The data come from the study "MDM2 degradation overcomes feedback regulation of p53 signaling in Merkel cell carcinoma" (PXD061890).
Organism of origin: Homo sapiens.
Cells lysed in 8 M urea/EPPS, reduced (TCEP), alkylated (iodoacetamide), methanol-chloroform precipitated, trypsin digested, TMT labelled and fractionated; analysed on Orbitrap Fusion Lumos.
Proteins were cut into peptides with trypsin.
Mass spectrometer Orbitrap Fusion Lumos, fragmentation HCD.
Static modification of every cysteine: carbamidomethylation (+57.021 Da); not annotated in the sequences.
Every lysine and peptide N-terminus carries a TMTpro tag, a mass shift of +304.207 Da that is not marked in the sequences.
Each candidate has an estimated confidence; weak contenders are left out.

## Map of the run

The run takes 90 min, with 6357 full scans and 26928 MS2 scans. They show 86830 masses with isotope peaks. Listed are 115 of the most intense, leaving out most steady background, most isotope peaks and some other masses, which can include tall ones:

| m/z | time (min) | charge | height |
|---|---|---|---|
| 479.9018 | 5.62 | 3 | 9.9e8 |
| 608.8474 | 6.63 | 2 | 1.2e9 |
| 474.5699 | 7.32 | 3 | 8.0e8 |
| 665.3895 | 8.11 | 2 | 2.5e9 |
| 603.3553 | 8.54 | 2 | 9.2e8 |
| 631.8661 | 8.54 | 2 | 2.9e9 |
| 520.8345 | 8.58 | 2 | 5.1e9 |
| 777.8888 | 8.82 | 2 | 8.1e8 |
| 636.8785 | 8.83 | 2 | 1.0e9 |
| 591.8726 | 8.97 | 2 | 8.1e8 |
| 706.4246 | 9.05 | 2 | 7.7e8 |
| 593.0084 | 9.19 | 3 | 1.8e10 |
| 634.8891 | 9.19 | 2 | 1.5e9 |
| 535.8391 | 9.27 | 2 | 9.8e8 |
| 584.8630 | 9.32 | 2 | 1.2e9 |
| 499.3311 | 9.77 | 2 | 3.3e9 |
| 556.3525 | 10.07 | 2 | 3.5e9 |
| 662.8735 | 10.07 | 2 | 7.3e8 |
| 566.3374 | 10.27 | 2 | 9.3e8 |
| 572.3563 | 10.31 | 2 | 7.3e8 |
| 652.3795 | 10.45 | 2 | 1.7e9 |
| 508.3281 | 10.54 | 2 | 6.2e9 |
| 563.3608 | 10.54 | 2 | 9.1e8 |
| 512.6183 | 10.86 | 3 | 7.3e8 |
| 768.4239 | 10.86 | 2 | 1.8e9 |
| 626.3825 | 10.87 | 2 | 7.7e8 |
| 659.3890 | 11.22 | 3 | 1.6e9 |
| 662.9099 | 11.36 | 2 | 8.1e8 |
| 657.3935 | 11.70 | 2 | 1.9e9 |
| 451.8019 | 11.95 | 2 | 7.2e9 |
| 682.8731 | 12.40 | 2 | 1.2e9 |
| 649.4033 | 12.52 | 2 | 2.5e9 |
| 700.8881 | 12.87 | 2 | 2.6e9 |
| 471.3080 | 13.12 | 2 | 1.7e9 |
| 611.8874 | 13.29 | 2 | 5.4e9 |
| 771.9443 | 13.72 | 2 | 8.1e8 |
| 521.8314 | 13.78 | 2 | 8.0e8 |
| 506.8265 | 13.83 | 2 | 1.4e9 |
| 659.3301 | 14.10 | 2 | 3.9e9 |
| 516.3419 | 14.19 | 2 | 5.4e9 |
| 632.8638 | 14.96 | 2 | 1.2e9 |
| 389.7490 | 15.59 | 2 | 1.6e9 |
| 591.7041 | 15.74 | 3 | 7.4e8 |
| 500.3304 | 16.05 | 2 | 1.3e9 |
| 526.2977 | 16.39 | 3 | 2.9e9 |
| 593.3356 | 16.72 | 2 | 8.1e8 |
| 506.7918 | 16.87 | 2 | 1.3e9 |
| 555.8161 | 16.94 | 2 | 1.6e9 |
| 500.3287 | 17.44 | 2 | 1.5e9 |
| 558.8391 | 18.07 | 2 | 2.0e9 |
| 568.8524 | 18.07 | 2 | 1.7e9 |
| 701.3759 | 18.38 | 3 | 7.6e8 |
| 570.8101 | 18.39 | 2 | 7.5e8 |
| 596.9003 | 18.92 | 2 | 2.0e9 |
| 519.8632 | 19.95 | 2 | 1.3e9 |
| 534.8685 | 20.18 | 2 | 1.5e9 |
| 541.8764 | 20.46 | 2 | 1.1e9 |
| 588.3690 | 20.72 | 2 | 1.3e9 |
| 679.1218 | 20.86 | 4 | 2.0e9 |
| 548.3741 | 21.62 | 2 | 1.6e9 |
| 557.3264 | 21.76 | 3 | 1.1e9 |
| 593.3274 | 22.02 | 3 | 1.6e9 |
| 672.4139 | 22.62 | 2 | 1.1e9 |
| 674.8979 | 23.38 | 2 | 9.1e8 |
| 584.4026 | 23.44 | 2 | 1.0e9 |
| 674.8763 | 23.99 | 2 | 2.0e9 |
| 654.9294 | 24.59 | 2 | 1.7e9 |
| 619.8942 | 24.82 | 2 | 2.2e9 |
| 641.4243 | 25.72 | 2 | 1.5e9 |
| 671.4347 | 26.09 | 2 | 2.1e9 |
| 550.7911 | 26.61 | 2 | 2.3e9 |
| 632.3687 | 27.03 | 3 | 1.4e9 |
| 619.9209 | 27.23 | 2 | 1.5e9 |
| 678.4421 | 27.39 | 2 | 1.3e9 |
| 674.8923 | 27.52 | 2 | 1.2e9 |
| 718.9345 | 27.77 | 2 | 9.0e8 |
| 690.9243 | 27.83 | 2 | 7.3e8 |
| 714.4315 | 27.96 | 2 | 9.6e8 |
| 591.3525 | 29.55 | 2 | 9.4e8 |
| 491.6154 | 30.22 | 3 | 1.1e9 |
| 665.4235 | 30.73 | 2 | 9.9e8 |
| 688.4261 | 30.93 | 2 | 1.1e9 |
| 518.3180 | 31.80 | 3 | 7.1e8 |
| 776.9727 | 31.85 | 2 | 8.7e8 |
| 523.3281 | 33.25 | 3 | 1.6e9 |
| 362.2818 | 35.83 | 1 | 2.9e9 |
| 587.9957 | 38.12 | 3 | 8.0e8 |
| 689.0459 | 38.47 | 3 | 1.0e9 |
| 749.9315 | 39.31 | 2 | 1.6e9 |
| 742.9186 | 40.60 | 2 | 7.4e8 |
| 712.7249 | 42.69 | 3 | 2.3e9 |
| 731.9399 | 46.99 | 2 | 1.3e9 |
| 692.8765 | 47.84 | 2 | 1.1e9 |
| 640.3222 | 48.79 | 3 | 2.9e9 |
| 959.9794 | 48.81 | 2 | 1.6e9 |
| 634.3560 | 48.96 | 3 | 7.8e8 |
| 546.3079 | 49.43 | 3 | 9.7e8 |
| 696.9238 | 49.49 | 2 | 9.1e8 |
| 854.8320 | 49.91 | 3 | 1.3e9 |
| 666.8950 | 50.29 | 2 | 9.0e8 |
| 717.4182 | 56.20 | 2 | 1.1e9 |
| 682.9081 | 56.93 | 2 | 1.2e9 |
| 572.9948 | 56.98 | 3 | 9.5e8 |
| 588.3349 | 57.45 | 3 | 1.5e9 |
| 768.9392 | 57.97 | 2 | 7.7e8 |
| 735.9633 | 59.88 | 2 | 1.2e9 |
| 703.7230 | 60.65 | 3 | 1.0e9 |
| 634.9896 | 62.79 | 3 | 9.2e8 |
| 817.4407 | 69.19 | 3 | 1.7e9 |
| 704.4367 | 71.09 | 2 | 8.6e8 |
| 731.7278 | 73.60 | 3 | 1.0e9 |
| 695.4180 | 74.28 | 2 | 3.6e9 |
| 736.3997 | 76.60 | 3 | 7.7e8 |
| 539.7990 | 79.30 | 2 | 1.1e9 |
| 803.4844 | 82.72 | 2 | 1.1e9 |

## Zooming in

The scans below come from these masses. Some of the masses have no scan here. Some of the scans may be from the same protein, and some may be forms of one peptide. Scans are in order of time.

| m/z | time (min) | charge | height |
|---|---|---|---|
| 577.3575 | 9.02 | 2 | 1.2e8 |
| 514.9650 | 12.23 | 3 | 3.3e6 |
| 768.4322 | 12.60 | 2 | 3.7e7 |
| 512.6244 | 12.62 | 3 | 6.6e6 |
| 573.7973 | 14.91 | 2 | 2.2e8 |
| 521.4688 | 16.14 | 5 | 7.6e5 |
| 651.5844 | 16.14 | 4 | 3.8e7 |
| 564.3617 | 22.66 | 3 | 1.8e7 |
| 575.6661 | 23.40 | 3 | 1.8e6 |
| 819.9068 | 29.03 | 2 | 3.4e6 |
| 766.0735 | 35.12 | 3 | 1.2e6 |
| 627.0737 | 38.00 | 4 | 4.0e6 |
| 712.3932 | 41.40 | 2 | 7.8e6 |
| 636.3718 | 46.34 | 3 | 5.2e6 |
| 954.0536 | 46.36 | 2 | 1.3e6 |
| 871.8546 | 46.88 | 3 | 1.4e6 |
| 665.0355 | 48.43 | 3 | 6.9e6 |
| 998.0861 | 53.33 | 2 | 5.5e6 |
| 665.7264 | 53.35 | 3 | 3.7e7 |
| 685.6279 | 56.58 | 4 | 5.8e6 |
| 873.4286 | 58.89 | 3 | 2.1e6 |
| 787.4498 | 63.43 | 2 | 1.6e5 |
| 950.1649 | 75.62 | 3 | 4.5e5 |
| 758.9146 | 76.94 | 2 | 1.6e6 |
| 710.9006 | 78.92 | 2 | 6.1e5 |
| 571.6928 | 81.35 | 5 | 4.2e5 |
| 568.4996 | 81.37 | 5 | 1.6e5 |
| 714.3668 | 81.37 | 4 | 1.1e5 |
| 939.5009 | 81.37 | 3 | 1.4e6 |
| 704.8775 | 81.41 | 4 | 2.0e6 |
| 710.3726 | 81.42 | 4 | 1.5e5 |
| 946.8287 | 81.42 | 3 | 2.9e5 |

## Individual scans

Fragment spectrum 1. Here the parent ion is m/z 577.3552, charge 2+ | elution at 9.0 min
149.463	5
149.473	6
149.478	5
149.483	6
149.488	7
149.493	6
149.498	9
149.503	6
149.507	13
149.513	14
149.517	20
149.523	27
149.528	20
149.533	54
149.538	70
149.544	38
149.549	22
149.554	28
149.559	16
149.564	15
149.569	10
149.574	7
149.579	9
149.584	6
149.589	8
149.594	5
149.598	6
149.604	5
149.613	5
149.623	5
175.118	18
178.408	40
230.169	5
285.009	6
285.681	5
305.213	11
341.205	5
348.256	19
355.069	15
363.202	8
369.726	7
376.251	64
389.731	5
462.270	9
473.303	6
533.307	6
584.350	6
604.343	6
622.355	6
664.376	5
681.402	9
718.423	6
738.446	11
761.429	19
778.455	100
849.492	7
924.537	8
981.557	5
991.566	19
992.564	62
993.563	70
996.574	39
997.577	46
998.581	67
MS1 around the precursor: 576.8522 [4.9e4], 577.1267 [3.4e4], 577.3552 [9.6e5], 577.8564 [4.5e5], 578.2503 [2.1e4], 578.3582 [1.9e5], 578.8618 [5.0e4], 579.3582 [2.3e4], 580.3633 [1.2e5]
Annotated peaks: y1 at 175.118, y6 at 584.350, y7 at 681.402, y7++ at 341.205, y8 at 778.455, y8++ at 389.731, b1 at 376.251, b2 at 473.303, b5 at 738.446, y7-NH3 at 664.376, y8-NH3 at 761.429, a1 at 348.256, int(PPPA) at 363.202, int(PPPAV) at 462.270, int(PPPAVA) at 533.307, intact tag at 305.213
Peptide candidates:
* APPPAVAAR: 0.99

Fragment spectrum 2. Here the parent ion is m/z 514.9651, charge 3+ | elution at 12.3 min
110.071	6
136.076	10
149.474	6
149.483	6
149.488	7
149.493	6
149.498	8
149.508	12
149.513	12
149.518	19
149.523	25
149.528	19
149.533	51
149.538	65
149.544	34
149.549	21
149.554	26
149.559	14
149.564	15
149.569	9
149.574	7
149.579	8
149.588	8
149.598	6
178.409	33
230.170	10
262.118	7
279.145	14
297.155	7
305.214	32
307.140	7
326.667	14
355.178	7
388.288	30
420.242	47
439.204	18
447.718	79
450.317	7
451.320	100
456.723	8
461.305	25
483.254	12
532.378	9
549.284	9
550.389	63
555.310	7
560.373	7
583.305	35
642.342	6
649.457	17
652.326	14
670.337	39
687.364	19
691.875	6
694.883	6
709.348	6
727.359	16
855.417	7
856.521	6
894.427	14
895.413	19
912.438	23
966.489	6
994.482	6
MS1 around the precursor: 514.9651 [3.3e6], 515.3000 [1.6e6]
Annotated peaks: none made
Peptide candidates: unknown

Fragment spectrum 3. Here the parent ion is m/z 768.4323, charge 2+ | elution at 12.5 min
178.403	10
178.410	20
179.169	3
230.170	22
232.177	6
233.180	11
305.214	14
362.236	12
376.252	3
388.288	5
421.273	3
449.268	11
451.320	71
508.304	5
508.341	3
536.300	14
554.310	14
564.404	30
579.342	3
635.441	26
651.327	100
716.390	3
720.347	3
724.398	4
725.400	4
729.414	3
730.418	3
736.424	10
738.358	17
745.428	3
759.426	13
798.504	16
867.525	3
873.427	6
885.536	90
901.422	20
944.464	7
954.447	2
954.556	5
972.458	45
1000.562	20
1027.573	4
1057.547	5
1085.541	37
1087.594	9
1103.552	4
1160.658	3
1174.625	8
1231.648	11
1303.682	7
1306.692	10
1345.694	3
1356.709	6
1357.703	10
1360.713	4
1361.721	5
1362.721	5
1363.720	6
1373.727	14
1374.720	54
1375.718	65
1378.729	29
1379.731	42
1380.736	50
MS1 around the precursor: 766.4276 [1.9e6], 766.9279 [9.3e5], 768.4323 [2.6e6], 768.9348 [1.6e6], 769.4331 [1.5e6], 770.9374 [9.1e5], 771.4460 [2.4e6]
Annotated peaks: y1 at 451.320, y2 at 564.404, y3 at 635.441, y4 at 798.504, y5 at 885.536, y6 at 1000.562, y7 at 1087.594, y8 at 1174.625, b1 at 362.236, b2 at 449.268, b3 at 536.300, b4 at 651.327, b5 at 738.358, b6 at 901.422, b7 at 972.458, b8 at 1085.541, y5-H2O at 867.525, b5-H2O at 720.347, b7-H2O at 954.447, a2 at 421.273, a3 at 508.304, a6 at 873.427, a7 at 944.464, a8 at 1057.547, p-H2O++ at 759.426, intact tag at 305.214
Peptide candidates:
* GSSN[+0.9840]SYAIK: 0.99

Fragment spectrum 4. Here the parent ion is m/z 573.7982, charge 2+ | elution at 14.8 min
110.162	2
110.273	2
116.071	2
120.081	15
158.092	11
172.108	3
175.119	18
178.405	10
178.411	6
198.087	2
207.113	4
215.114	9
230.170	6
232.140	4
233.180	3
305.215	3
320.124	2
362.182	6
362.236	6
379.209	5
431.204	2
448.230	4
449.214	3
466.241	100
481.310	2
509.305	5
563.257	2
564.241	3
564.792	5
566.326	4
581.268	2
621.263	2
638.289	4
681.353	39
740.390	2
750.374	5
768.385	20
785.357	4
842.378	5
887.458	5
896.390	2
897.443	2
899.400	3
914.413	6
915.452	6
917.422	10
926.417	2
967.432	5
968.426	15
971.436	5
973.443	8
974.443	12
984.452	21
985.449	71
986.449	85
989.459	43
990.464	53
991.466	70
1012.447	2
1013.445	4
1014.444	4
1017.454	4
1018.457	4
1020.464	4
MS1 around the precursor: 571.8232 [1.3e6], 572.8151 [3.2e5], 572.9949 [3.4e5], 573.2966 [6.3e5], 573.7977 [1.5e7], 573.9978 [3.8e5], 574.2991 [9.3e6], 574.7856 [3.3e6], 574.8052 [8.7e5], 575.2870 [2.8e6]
Annotated peaks: none made
Peptide candidates: no peptide assigned

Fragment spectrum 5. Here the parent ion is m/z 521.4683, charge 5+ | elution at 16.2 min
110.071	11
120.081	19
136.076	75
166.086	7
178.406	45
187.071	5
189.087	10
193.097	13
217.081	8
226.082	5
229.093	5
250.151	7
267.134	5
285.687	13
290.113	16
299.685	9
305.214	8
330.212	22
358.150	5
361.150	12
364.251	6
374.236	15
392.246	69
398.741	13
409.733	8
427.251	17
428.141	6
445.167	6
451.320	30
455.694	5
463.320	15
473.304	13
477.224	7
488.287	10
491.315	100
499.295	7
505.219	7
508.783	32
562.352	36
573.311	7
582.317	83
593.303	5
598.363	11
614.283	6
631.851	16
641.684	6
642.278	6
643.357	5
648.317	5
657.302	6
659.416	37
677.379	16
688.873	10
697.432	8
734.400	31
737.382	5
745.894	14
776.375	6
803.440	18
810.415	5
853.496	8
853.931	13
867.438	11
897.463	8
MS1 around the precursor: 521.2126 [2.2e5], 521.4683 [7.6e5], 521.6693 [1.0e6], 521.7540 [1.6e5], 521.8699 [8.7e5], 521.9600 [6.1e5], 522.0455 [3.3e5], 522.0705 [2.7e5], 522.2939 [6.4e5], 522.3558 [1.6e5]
Annotated peaks: y1 at 451.320, y3 at 659.416, y3++ at 330.212, y4++ at 398.741, y5 at 853.496, y5++ at 427.251, y6++ at 508.783, y7++ at 582.317, y8++ at 631.851, y9++ at 688.873, y10++ at 745.894, y11++ at 810.415, y12++ at 853.931, b1 at 392.246, b2 at 491.315, b3 at 562.352, b4 at 677.379, b5 at 734.400, b6 at 897.463, y10-NH3++ at 737.382, b2-H2O at 473.304, a1 at 364.251, a2 at 463.320, int(AD) at 187.071, int(SE-CO) at 189.087, int(SE) at 217.081, int(NN) at 229.093, int(YGH) at 358.150, int(SENN) at 445.167, int(FYGH) at 505.219, imm(H) at 110.071, imm(F) at 120.081, imm(Y) at 136.076, intact tag at 305.214
Peptide candidates:
* SVADGYSENNVFYGHHAK: 0.99

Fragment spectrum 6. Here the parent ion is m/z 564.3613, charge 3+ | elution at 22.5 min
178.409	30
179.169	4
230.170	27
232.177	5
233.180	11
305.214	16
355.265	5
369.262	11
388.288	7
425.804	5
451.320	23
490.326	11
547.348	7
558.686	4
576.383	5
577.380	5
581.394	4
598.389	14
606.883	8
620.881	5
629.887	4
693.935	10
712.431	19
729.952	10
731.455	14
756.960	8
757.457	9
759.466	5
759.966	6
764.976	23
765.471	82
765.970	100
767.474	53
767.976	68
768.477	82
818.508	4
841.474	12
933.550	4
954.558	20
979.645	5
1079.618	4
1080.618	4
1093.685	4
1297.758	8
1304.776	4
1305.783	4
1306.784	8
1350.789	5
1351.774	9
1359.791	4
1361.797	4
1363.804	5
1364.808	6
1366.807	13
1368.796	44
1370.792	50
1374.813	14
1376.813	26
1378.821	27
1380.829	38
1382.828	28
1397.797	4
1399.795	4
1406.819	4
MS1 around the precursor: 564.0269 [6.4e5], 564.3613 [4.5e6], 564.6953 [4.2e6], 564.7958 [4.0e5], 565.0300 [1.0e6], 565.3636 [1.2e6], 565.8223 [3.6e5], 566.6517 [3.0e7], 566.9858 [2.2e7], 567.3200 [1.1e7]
Annotated peaks: y1 at 451.320, y2 at 598.389, y4 at 712.431, y5 at 841.474, y6 at 954.558, b1++ at 369.262, b2++ at 425.804, b3 at 979.645, b3++ at 490.326, b5 at 1093.685, b5++ at 547.348, b6++ at 620.881, p-NH3+++ at 558.686, intact tag at 305.214
Peptide candidates:
* KLEGGFK: 0.55
* KLGEGFK: 0.20
The order of two neighbouring residues is in doubt.

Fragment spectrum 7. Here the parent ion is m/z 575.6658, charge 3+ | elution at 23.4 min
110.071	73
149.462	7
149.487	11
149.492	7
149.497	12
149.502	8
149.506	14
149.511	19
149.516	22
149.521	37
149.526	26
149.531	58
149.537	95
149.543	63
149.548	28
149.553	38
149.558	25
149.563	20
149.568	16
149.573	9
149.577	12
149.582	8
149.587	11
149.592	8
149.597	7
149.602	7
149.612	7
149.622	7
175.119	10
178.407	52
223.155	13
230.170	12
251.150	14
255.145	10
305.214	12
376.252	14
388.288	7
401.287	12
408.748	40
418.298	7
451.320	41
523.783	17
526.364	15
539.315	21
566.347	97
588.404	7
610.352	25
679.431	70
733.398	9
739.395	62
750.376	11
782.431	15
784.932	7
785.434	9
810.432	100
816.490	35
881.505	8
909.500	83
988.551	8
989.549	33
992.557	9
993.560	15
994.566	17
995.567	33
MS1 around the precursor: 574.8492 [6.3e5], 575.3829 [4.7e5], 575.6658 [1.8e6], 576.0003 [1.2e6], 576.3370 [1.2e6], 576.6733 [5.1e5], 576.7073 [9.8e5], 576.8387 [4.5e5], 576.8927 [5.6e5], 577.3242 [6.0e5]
Annotated peaks: y1 at 451.320, y2 at 566.347, y3 at 679.431, y4 at 816.490, y4++ at 408.748, b1 at 376.252, b2 at 539.315, b3 at 610.352, b4 at 739.395, b5 at 810.432, b6 at 909.500, b7++ at 523.783, a5 at 782.431, a6 at 881.505, int(HL-CO) at 223.155, int(HL) at 251.150, imm(H) at 110.071, intact tag at 305.214
Peptide candidates:
* AYAEAVHLDK: 0.99

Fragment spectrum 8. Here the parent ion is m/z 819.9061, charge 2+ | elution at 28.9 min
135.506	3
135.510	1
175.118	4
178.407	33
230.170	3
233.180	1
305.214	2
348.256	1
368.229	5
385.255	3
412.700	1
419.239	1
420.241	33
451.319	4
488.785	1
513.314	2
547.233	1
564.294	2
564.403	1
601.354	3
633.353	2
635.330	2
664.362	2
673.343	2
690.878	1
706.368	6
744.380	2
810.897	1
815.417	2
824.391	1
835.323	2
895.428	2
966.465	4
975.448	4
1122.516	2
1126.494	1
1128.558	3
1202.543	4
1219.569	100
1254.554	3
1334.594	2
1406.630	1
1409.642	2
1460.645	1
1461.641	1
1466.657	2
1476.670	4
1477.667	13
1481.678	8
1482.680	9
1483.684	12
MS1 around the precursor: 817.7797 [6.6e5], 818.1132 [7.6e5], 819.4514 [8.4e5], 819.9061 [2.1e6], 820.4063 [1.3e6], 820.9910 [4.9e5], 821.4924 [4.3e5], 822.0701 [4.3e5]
Annotated peaks: y1 at 175.118, y3 at 385.255, y4 at 513.314, y5 at 673.343, y6 at 744.380, y7 at 815.417, y8 at 975.448, y9 at 1122.516, y10 at 1219.569, b1 at 420.241, b3 at 664.362, b4 at 824.391, b5 at 895.428, b6 at 966.465, b7 at 1126.494, b8 at 1254.554, y3-NH3 at 368.229, y10-NH3 at 1202.543, p-H2O++ at 810.897, int(PFCAA) at 547.233, intact tag at 305.214
Peptide candidates:
* DPFCAACQPLR: 0.99

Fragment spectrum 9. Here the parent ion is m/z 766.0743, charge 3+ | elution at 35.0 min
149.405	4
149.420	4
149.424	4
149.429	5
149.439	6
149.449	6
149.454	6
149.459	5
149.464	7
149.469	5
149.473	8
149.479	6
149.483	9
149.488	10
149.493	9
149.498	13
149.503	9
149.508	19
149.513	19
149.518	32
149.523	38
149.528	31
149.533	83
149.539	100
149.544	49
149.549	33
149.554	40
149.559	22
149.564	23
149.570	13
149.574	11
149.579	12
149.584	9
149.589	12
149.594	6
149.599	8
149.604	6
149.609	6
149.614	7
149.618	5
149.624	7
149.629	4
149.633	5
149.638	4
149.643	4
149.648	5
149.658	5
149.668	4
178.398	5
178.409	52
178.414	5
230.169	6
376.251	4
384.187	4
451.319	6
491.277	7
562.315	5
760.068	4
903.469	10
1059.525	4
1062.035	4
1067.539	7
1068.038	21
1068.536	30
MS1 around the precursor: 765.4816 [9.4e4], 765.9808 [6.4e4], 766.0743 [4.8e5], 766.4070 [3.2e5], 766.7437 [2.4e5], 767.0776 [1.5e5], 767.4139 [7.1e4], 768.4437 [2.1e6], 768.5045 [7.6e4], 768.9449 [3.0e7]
Annotated peaks: y1 at 451.319, p-H2O+++ at 760.068
Peptide candidates:
* PGSRNSSRCQPEANK: 0.35

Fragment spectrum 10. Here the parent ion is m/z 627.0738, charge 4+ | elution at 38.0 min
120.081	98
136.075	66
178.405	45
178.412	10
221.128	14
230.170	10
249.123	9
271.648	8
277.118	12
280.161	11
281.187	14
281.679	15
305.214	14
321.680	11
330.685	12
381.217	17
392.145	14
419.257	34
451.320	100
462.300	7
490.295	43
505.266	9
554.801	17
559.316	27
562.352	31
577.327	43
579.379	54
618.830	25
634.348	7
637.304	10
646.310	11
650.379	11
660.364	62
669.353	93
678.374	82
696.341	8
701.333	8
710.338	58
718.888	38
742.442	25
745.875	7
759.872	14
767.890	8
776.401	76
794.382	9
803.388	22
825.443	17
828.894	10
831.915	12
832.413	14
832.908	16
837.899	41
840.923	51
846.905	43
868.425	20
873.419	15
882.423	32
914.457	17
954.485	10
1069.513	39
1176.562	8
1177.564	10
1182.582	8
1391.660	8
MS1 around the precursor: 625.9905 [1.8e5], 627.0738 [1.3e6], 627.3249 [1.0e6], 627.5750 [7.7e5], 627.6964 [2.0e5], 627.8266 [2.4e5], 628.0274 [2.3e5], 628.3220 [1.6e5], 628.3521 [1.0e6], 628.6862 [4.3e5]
Annotated peaks: none made
Peptide candidates: no confident match

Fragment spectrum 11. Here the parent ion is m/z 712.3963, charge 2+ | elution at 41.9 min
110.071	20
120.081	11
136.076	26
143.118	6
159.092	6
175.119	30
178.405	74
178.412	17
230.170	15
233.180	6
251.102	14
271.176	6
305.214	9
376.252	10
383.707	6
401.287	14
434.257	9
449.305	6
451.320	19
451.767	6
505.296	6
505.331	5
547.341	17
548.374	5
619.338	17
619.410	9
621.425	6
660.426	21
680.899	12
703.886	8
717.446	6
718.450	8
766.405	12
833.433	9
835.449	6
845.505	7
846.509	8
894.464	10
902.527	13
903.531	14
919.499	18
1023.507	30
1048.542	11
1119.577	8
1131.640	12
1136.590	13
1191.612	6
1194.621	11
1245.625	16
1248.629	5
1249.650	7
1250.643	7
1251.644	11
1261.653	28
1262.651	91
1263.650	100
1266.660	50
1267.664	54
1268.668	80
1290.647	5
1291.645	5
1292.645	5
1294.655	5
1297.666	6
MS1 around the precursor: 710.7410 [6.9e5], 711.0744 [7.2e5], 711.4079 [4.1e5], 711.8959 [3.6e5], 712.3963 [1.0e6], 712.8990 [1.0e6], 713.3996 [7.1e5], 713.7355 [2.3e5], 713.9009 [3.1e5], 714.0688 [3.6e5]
Annotated peaks: y1 at 175.119, y3 at 401.287, y7 at 919.499, y8 at 1048.542, b1 at 376.252, b2 at 505.296, b3 at 619.338, b4 at 766.405, b5 at 894.464, b6 at 1023.507, b7 at 1136.590, y2-NH3 at 271.176, p-NH3++ at 703.886, imm(F) at 120.081, intact tag at 305.214
Peptide candidates:
* AENFQELLR: 0.99

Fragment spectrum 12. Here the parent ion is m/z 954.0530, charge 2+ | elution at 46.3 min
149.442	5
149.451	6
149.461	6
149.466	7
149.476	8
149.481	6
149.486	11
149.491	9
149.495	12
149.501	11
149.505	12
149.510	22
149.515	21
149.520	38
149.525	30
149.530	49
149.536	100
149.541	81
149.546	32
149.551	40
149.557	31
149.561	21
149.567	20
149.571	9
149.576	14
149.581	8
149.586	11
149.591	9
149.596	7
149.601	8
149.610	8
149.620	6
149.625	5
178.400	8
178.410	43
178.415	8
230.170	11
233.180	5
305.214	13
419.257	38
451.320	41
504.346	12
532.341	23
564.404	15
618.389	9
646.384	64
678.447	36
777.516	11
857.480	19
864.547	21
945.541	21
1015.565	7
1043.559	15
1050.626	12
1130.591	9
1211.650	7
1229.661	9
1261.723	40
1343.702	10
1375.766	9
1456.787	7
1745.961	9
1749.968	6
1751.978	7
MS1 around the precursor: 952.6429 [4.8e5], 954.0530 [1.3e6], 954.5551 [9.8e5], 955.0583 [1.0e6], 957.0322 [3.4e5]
Annotated peaks: y1 at 451.320, y2 at 564.404, y3 at 678.447, y4 at 777.516, y5 at 864.547, y6 at 1050.626, y8 at 1261.723, y9 at 1375.766, b1 at 419.257, b2 at 532.341, b3 at 646.384, b5 at 857.480, b6 at 1043.559, b7 at 1130.591, b8 at 1229.661, b9 at 1343.702, b10 at 1456.787, b8-H2O at 1211.650, a2 at 504.346, a3 at 618.389, a6 at 1015.565, p-NH3++ at 945.541, intact tag at 305.214
Peptide candidates:
* NINPNWSVNIK: 0.99

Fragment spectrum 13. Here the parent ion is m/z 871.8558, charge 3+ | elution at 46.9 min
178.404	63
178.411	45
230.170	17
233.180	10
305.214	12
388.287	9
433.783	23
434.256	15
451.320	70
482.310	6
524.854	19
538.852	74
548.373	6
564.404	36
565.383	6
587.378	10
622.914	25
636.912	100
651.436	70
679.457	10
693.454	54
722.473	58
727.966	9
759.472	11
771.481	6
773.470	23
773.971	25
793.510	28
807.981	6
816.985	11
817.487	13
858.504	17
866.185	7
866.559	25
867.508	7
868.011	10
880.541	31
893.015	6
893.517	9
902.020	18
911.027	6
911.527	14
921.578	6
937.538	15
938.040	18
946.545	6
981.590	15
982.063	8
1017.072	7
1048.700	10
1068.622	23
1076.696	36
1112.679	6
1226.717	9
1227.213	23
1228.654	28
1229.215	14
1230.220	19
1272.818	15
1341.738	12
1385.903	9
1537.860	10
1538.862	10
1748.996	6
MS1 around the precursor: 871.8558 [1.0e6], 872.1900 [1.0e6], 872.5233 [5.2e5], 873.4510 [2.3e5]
Annotated peaks: y1 at 451.320, y2 at 564.404, y3 at 651.436, y4 at 722.473, y5 at 793.510, y6 at 880.541, y7 at 981.590, y8 at 1068.622, y9 at 1228.654, y10 at 1341.738, y12 at 1537.860, b1 at 434.256, b2 at 866.559, b2++ at 433.783, b3++ at 482.310, b4 at 1076.696, b4++ at 538.852, b5++ at 587.378, b6 at 1272.818, b6++ at 636.912, b7 at 1385.903, b7++ at 693.454, b8++ at 773.470, b9++ at 816.985, b10++ at 867.508, b11++ at 911.027, b12++ at 946.545, b13++ at 982.063, b9-H2O++ at 807.981, b10-H2O++ at 858.504, b11-H2O++ at 902.020, b12-H2O++ at 937.538, b14-NH3++ at 1017.072, a4 at 1048.700, p-NH3+++ at 866.185, intact tag at 305.214, b8++ iso1 at 773.971, b9++ iso1 at 817.487, b10++ iso1 at 868.011, b12-H2O++ iso1 at 938.040, y12 iso1 at 1538.862
Peptide candidates:
* EKPLPVICSTSAASLK: 0.99

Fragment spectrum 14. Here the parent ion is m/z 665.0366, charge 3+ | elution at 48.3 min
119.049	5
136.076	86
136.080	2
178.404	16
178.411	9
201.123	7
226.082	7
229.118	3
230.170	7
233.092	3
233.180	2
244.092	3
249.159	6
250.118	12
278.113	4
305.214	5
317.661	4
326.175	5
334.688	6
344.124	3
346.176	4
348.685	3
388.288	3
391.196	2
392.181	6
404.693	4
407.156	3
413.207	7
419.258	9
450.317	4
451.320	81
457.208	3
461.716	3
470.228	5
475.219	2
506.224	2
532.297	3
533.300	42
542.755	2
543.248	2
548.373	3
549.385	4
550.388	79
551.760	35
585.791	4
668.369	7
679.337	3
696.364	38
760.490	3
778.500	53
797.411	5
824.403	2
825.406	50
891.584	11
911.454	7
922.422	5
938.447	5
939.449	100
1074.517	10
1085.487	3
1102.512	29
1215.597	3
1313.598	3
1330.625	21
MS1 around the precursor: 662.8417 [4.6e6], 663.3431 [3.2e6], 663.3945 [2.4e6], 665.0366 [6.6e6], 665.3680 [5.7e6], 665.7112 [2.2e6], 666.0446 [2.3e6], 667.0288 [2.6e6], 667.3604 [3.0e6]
Annotated peaks: y1 at 451.320, y2 at 550.388, y4 at 778.500, y5 at 891.584, b1 at 419.258, b2 at 533.300, b3 at 696.364, b4 at 825.406, b5 at 939.449, b6 at 1102.512, b7 at 1215.597, b8 at 1330.625, y4-H2O at 760.490, b3-NH3 at 679.337, b5-NH3 at 922.422, b6-NH3 at 1085.487, b8-NH3 at 1313.598, a3 at 668.369, a4 at 797.411, a5 at 911.454, a6 at 1074.517, int(ID-CO) at 201.123, int(EN-H2O) at 226.082, int(ID) at 229.118, int(EN) at 244.092, int(NY-CO) at 250.118, int(NY) at 278.113, int(NYI) at 391.196, int(YID) at 392.181, int(NYE) at 407.156, int(NYID) at 506.224, imm(Y) at 136.076, intact tag at 305.214
Peptide candidates:
* NNYENYIDIVK: 0.99

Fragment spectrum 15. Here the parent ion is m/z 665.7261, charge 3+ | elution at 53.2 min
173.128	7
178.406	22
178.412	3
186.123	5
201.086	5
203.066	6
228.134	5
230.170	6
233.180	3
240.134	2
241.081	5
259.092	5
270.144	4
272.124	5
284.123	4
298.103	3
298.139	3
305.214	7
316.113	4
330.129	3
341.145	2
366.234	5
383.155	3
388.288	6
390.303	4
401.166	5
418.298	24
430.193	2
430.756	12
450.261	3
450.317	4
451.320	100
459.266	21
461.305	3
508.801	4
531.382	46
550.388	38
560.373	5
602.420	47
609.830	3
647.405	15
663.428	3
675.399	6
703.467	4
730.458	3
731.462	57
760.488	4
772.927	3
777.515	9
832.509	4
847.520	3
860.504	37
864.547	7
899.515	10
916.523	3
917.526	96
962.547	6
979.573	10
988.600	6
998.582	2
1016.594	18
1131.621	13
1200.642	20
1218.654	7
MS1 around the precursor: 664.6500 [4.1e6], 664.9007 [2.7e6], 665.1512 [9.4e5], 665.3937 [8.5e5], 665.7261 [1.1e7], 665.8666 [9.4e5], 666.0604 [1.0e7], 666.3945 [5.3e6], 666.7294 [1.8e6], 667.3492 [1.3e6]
Annotated peaks: y1 at 451.320, y2 at 550.388, y4 at 777.515, y5 at 864.547, y6 at 979.573, b1 at 418.298, b2 at 531.382, b3 at 602.420, b4 at 731.462, b5 at 860.504, b6 at 917.526, b7 at 1016.594, b8 at 1131.621, b9 at 1218.654, y3-NH3 at 647.405, y4-NH3 at 760.488, y5-NH3 at 847.520, y6-NH3 at 962.547, b6-H2O at 899.515, b7-H2O at 998.582, b9-H2O at 1200.642, a1 at 390.303, a4 at 703.467, a5 at 832.509, a7 at 988.600, int(AE) at 201.086, int(DS) at 203.066, int(LN) at 228.134, int(EE-H2O) at 241.081, int(EE) at 259.092, int(GVD) at 272.124, int(EEG-H2O) at 298.103, int(EEG) at 316.113, int(AEE) at 330.129, int(EGVD) at 401.166, int(DSLN) at 430.193, intact tag at 305.214
Peptide candidates:
* LIAEEGVDSLNVK: 0.99

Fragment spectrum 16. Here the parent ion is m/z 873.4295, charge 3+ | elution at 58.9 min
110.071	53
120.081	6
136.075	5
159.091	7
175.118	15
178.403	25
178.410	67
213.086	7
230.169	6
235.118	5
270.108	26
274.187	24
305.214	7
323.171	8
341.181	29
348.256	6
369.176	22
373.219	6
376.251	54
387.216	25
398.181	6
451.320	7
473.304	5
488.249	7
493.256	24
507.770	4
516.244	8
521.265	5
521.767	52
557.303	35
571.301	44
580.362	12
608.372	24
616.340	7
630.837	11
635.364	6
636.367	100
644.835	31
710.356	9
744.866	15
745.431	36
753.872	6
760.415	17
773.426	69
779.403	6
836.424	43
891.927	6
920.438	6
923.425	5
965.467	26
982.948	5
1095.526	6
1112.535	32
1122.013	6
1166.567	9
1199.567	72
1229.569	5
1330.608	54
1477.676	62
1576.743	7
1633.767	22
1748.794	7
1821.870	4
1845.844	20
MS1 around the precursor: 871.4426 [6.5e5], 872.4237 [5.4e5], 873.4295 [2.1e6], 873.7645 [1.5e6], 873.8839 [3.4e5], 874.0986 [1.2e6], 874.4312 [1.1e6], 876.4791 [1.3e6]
Annotated peaks: y1 at 175.118, y2 at 274.187, y5 at 616.340, y6 at 779.403, y7 at 836.424, y8 at 965.467, y9 at 1112.535, y10 at 1199.567, y11 at 1330.608, y12 at 1477.676, y13 at 1576.743, y14 at 1633.767, y15 at 1748.794, y16 at 1845.844, y16++ at 923.425, y19++ at 1122.013, b1 at 376.251, b2 at 473.304, b3 at 636.367, b4 at 773.426, b4++ at 387.216, b6++ at 493.256, b7++ at 521.767, b8++ at 571.301, b9++ at 644.835, b10++ at 710.356, b11++ at 753.872, b13++ at 891.927, b14++ at 920.438, y17-H2O++ at 982.948, b11-H2O++ at 744.866, b14-H2O at 1821.870, a1 at 348.256, a3 at 608.372, a4 at 745.431, int(PD) at 213.086, int(HP) at 235.118, int(PDG) at 270.108, int(PDGV) at 369.176, int(PYH) at 398.181, int(PDGVF) at 516.244, imm(H) at 110.071, imm(F) at 120.081, imm(Y) at 136.075, intact tag at 305.214
Peptide candidates:
* APYHPDGVFMSFEGYNVEVR: 0.99

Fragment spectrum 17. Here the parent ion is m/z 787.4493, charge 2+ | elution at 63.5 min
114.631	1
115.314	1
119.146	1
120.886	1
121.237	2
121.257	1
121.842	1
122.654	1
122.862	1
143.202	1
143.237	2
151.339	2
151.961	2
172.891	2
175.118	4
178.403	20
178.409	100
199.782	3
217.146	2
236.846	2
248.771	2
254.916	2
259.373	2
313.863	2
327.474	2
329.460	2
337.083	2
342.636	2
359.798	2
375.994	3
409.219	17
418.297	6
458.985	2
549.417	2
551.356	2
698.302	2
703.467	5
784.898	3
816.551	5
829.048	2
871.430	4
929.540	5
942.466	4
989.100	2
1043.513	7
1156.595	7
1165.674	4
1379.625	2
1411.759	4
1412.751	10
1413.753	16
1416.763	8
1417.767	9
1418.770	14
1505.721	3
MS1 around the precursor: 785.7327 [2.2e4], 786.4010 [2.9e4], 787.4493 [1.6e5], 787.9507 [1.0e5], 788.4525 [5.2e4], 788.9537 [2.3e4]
Annotated peaks: y1 at 175.118, y3 at 409.219, y7 at 871.430, y8 at 942.466, y9 at 1043.513, y10 at 1156.595, b1 at 418.297, b4 at 703.467, b5 at 816.551, b8 at 1165.674
Peptide candidates:
* LITAIYADYAR: 0.99

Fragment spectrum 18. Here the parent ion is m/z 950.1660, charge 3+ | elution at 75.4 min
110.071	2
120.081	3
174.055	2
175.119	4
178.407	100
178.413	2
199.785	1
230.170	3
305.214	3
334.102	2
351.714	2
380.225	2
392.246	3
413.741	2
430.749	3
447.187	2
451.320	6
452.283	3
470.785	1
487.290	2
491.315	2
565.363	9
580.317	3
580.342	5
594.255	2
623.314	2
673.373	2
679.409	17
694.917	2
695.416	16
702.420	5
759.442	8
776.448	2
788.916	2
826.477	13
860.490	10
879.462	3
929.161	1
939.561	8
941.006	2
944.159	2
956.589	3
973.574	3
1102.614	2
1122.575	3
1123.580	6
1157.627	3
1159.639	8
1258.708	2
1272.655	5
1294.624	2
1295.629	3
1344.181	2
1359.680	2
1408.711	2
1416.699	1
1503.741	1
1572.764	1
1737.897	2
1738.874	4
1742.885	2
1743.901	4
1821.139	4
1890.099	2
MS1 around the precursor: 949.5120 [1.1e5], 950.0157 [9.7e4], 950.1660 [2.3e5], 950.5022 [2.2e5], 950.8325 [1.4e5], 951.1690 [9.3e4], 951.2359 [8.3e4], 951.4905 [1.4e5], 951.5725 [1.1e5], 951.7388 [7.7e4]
Annotated peaks: y1 at 451.320, y2 at 565.363, y3 at 702.420, y3++ at 351.714, y4 at 759.442, y4++ at 380.225, y5 at 860.490, y5++ at 430.749, y6 at 973.574, y6++ at 487.290, y7 at 1102.614, y8 at 1159.639, y8++ at 580.317, y9 at 1258.708, y10++ at 673.373, y13++ at 788.916, b1 at 452.283, b3 at 580.342, b4 at 679.409, b5 at 826.477, b6 at 939.561, b7 at 1157.627, b8 at 1272.655, b9 at 1359.680, b10 at 1416.699, b11 at 1503.741, b12-H2O at 1572.764, p-H2O+++ at 944.159, int(W[+31.9898]D) at 334.102, int(LW[+31.9898]D) at 447.187, int(FLW[+31.9898]D) at 594.255, imm(H) at 110.071, imm(F) at 120.081, intact tag at 305.214
Peptide candidates:
* FGAVFLW[+31.9898]DSGSSVGEITGHNK: 0.90

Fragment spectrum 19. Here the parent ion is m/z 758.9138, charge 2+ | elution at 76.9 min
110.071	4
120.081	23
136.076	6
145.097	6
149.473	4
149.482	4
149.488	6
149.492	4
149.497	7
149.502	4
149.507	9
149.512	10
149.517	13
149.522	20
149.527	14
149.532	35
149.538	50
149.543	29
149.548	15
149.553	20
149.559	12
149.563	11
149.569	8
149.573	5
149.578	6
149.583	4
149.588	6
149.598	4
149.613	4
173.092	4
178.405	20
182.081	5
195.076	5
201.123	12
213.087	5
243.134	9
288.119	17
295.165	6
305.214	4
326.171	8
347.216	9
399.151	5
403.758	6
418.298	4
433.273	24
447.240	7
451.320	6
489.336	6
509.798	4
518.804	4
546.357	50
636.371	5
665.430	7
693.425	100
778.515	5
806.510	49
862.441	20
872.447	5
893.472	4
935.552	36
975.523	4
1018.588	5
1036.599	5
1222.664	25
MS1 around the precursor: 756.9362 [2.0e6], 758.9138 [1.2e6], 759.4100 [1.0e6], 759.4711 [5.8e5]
Annotated peaks: y1 at 182.081, y2 at 295.165, b1 at 433.273, b2 at 546.357, b3 at 693.425, b4 at 806.510, b5 at 935.552, b6 at 1036.599, b8 at 1222.664, b6-H2O at 1018.588, a3 at 665.430, a4 at 778.515, int(TA-CO) at 145.097, int(TA) at 173.092, int(LE) at 243.134, int(TAD) at 288.119, imm(F) at 120.081, imm(Y) at 136.076, intact tag at 305.214
Peptide candidates:
* QLFLETADLY: 0.99

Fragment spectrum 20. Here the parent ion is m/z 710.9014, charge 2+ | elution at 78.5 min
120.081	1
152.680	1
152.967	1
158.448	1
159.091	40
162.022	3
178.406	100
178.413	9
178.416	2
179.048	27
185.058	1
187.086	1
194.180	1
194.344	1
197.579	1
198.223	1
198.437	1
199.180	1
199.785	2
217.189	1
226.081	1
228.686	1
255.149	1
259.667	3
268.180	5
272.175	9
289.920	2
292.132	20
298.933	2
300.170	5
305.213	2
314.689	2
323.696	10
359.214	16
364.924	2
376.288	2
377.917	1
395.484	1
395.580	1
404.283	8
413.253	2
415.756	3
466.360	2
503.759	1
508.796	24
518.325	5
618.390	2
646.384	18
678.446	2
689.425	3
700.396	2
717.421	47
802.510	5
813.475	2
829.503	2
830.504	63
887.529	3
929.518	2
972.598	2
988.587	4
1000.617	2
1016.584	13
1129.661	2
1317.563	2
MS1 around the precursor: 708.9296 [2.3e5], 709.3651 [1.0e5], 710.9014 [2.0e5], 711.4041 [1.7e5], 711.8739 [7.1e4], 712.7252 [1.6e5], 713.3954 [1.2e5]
Annotated peaks: y1 at 179.048, y2 at 292.132, b1 at 404.283, b2 at 518.325, b3 at 646.384, b4 at 717.421, b5 at 830.504, b6 at 1016.584, b7 at 1129.661, b4-NH3 at 700.396, b5-NH3 at 813.475, a1 at 376.288, a3 at 618.390, a4 at 689.425, a5 at 802.510, a6 at 988.587, int(IW-CO) at 272.175, int(IW) at 300.170, int(IWL) at 413.253, imm(W) at 159.091, intact tag at 305.213
Peptide candidates:
* VNQAIWLLC: 0.99

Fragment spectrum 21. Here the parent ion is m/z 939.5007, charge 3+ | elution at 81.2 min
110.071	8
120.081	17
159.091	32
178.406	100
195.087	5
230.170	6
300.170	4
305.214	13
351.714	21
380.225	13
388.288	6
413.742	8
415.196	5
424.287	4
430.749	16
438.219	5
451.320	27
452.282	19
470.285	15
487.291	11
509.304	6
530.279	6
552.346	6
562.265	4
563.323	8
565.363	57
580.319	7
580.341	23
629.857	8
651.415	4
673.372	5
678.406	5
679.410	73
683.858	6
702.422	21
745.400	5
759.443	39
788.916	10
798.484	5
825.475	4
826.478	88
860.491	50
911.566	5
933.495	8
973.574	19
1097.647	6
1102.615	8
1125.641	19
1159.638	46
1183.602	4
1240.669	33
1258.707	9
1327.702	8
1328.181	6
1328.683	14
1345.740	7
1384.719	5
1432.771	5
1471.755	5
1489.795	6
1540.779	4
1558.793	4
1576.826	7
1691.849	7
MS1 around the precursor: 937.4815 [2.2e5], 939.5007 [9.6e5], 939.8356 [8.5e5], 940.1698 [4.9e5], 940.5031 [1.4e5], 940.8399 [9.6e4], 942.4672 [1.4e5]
Relative to scan 18, this peptide measures about 32.00 Da lighter. Recurring here: scan 18's y6, y6++, y7, y8, y8++, y9, y10++ and y13++. Shifted by that mass: that scan's b7 to 1125.641, b8 to 1240.669, b9 to 1327.702, b10 to 1384.719, b11 to 1471.755.
Annotated peaks: y1 at 451.320, y2 at 565.363, y3 at 702.422, y3++ at 351.714, y4 at 759.443, y4++ at 380.225, y5 at 860.491, y5++ at 430.749, y6 at 973.574, y6++ at 487.291, y7 at 1102.615, y8 at 1159.638, y8++ at 580.319, y9 at 1258.707, y9++ at 629.857, y10 at 1345.740, y10++ at 673.372, y11 at 1432.771, y12 at 1489.795, y12++ at 745.400, y13 at 1576.826, y13++ at 788.916, y14 at 1691.849, b1 at 452.282, b2 at 509.304, b3 at 580.341, b4 at 679.410, b5 at 826.478, b7 at 1125.641, b8 at 1240.669, b9 at 1327.702, b10 at 1384.719, b11 at 1471.755, b12 at 1558.793, b12-H2O at 1540.779, a1 at 424.287, a3 at 552.346, a4 at 651.415, a5 at 798.484, a7 at 1097.647, p-H2O+++ at 933.495, int(GH) at 195.087, int(LW) at 300.170, int(LWD) at 415.196, int(FLWD) at 562.265, imm(H) at 110.071, imm(F) at 120.081, imm(W) at 159.091, intact tag at 305.214
Peptide candidates:
* FGAVFLWDSGSSVGEITGHNK: 0.99

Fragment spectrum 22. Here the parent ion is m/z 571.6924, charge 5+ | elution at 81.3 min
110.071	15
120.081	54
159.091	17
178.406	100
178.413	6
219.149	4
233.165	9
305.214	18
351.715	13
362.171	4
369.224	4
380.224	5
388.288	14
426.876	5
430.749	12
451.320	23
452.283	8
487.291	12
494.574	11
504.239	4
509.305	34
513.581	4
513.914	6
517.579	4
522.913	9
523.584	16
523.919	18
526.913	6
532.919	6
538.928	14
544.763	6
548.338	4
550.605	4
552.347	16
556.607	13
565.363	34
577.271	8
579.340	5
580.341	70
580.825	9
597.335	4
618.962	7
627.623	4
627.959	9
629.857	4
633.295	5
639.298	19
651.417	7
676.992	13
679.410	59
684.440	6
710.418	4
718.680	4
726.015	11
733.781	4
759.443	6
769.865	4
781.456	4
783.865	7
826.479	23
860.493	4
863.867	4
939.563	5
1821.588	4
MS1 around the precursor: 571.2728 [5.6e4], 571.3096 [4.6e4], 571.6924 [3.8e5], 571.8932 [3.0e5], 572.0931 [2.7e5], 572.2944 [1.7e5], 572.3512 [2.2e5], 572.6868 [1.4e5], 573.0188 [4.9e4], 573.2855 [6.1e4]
Against scan 21, the neutral mass is about 37.95 Da heavier. Shared peaks include that scan's y2, y3++, y4, y4++, y5, y5++, y6++ and y9++.
Annotated peaks: y1 at 451.320, y2 at 565.363, y3++ at 351.715, y4 at 759.443, y4++ at 380.224, y5 at 860.493, y5++ at 430.749, y6++ at 487.291, y9++ at 629.857, y14+++ at 577.271, y15+++ at 639.298, y16+++ at 676.992, y17+++ at 726.015, b1 at 452.283, b2 at 509.305, b3 at 580.341, b4 at 679.410, b5 at 826.479, b6 at 939.563, y2-NH3 at 548.338, a3 at 552.347, a4 at 651.417, imm(H) at 110.071, imm(F) at 120.081, imm(W) at 159.091, intact tag at 305.214
Peptide candidates:
* FGAVFLWDSGSSVGEITGHNK with a calcium ion in place of two protons (+37.947 Da); the site is not settled: 0.90

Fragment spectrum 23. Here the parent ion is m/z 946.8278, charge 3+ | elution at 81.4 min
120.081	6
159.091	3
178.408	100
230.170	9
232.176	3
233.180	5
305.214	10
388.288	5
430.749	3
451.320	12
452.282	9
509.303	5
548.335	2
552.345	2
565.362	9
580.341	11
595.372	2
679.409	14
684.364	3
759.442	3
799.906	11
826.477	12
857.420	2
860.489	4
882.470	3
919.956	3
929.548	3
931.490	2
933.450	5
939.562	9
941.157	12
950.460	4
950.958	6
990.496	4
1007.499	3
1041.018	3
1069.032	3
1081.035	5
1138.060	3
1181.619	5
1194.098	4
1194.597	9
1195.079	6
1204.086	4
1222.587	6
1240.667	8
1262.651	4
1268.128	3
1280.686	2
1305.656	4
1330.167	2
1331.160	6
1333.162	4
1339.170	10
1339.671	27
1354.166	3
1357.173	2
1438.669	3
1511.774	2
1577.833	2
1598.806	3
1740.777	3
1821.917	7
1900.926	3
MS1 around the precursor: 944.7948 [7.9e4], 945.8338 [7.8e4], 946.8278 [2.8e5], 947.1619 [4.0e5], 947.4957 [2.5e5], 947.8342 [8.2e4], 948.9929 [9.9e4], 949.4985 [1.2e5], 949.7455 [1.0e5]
Against scan 21, this peptide measures about 21.98 Da heavier. Shared peaks include that scan's b4, b5, b8, y1, y2, y4, y5 and y5++. Moved by the same mass, divided by the ion's charge: scan 21's y8 to 1181.619, y9 to 1280.686, y10++ to 684.364, y12 to 1511.774, y13 to 1598.806.
Annotated peaks: y1 at 451.320, y2 at 565.362, y4 at 759.442, y5 at 860.489, y5++ at 430.749, y8 at 1181.619, y9 at 1280.686, y10++ at 684.364, y12 at 1511.774, y13 at 1598.806, y13++ at 799.906, y14++ at 857.420, y15++ at 950.460, y20++ at 1194.098, b1 at 452.282, b2 at 509.303, b3 at 580.341, b4 at 679.409, b5 at 826.477, b6 at 939.562, b8 at 1240.667, y2-NH3 at 548.335, a3 at 552.345, p-NH3+++ at 941.157, imm(F) at 120.081, imm(W) at 159.091, intact tag at 305.214, y15++ iso1 at 950.958, y20++ iso1 at 1194.597
Peptide candidates:
* FGAVFLWDSGSSVGEITGHNK with a sodium ion in place of a proton (+21.982 Da) (unlocalised): 0.90

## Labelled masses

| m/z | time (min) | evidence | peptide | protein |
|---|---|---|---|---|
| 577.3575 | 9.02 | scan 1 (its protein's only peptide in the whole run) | APPPAVAAR | SAMD1 (rests on one peptide) |
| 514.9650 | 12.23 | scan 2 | not assigned | - |
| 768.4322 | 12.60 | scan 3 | GSSN[+0.9840]SYAIK | RPS5 |
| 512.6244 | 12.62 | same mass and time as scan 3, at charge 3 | GSSN[+0.9840]SYAIK | RPS5 |
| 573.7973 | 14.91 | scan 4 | not assigned | - |
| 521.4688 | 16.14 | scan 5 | SVADGYSENNVFYGHHAK | WDR1 |
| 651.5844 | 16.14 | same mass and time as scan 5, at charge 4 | SVADGYSENNVFYGHHAK | WDR1 |
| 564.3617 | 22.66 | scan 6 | KLEGGFK (uncertain) | - |
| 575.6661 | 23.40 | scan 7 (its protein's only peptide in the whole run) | AYAEAVHLDK | BBS4 (rests on one peptide) |
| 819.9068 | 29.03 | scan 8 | DPFCAACQPLR | KMT5C |
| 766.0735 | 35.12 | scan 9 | PGSRNSSRCQPEANK (only a guess) | - |
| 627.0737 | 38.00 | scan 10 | not assigned | - |
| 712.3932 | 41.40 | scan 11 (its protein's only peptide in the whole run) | AENFQELLR | SLX4 (rests on one peptide) |
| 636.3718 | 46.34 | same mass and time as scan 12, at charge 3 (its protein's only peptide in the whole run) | NINPNWSVNIK | DCLK2 (rests on one peptide) |
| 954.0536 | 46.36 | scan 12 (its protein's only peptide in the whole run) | NINPNWSVNIK | DCLK2 (rests on one peptide) |
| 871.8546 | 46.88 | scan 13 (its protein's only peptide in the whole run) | EKPLPVICSTSAASLK | SCML2 (rests on one peptide) |
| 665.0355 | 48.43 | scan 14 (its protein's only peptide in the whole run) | NNYENYIDIVK | NOL9 (rests on one peptide) |
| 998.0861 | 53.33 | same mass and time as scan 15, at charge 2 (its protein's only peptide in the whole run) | LIAEEGVDSLNVK | LETM1 (rests on one peptide) |
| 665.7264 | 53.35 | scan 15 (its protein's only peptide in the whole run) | LIAEEGVDSLNVK | LETM1 (rests on one peptide) |
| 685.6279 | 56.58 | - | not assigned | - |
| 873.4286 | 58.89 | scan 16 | APYHPDGVFMSFEGYNVEVR | GLCE |
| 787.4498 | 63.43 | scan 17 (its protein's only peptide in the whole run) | LITAIYADYAR | WDR11 (rests on one peptide) |
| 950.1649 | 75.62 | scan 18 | FGAVFLW[+31.9898]DSGSSVGEITGHNK | WDR1 |
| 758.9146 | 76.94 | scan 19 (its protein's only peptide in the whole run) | QLFLETADLY | GPR89A (rests on one peptide) |
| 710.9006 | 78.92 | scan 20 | VNQAIWLLC | RPS5 |
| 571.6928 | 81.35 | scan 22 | FGAVFLWDSGSSVGEITGHNK with a calcium ion in place of two protons (+37.947 Da) (unlocalised) | WDR1 |
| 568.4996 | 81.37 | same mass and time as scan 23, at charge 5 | FGAVFLWDSGSSVGEITGHNK and a sodium ion in place of a proton (+21.982 Da), position not fixed by the fragments | WDR1 |
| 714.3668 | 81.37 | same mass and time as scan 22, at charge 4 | FGAVFLWDSGSSVGEITGHNK plus a calcium ion in place of two protons (+37.947 Da), site not determined | WDR1 |
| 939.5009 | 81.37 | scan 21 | FGAVFLWDSGSSVGEITGHNK | WDR1 |
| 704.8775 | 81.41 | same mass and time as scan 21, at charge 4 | FGAVFLWDSGSSVGEITGHNK | WDR1 |
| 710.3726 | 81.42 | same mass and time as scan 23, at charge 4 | FGAVFLWDSGSSVGEITGHNK + a sodium ion in place of a proton (+21.982 Da) (site open) | WDR1 |
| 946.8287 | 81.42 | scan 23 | FGAVFLWDSGSSVGEITGHNK + a sodium ion in place of a proton (+21.982 Da) (site open) | WDR1 |

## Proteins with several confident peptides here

- Scans 3 and 20: 2 peptides of Small ribosomal subunit protein uS7 (RPS5, P46782). These scans cover residues 147-155 and 183-191 of its 204 residues.
- Scans 5, 18, 21, 22 and 23: 2 peptides of WD repeat-containing protein 1 (WDR1, O75083). These scans cover residues 127-147 and 517-534 of its 606 residues.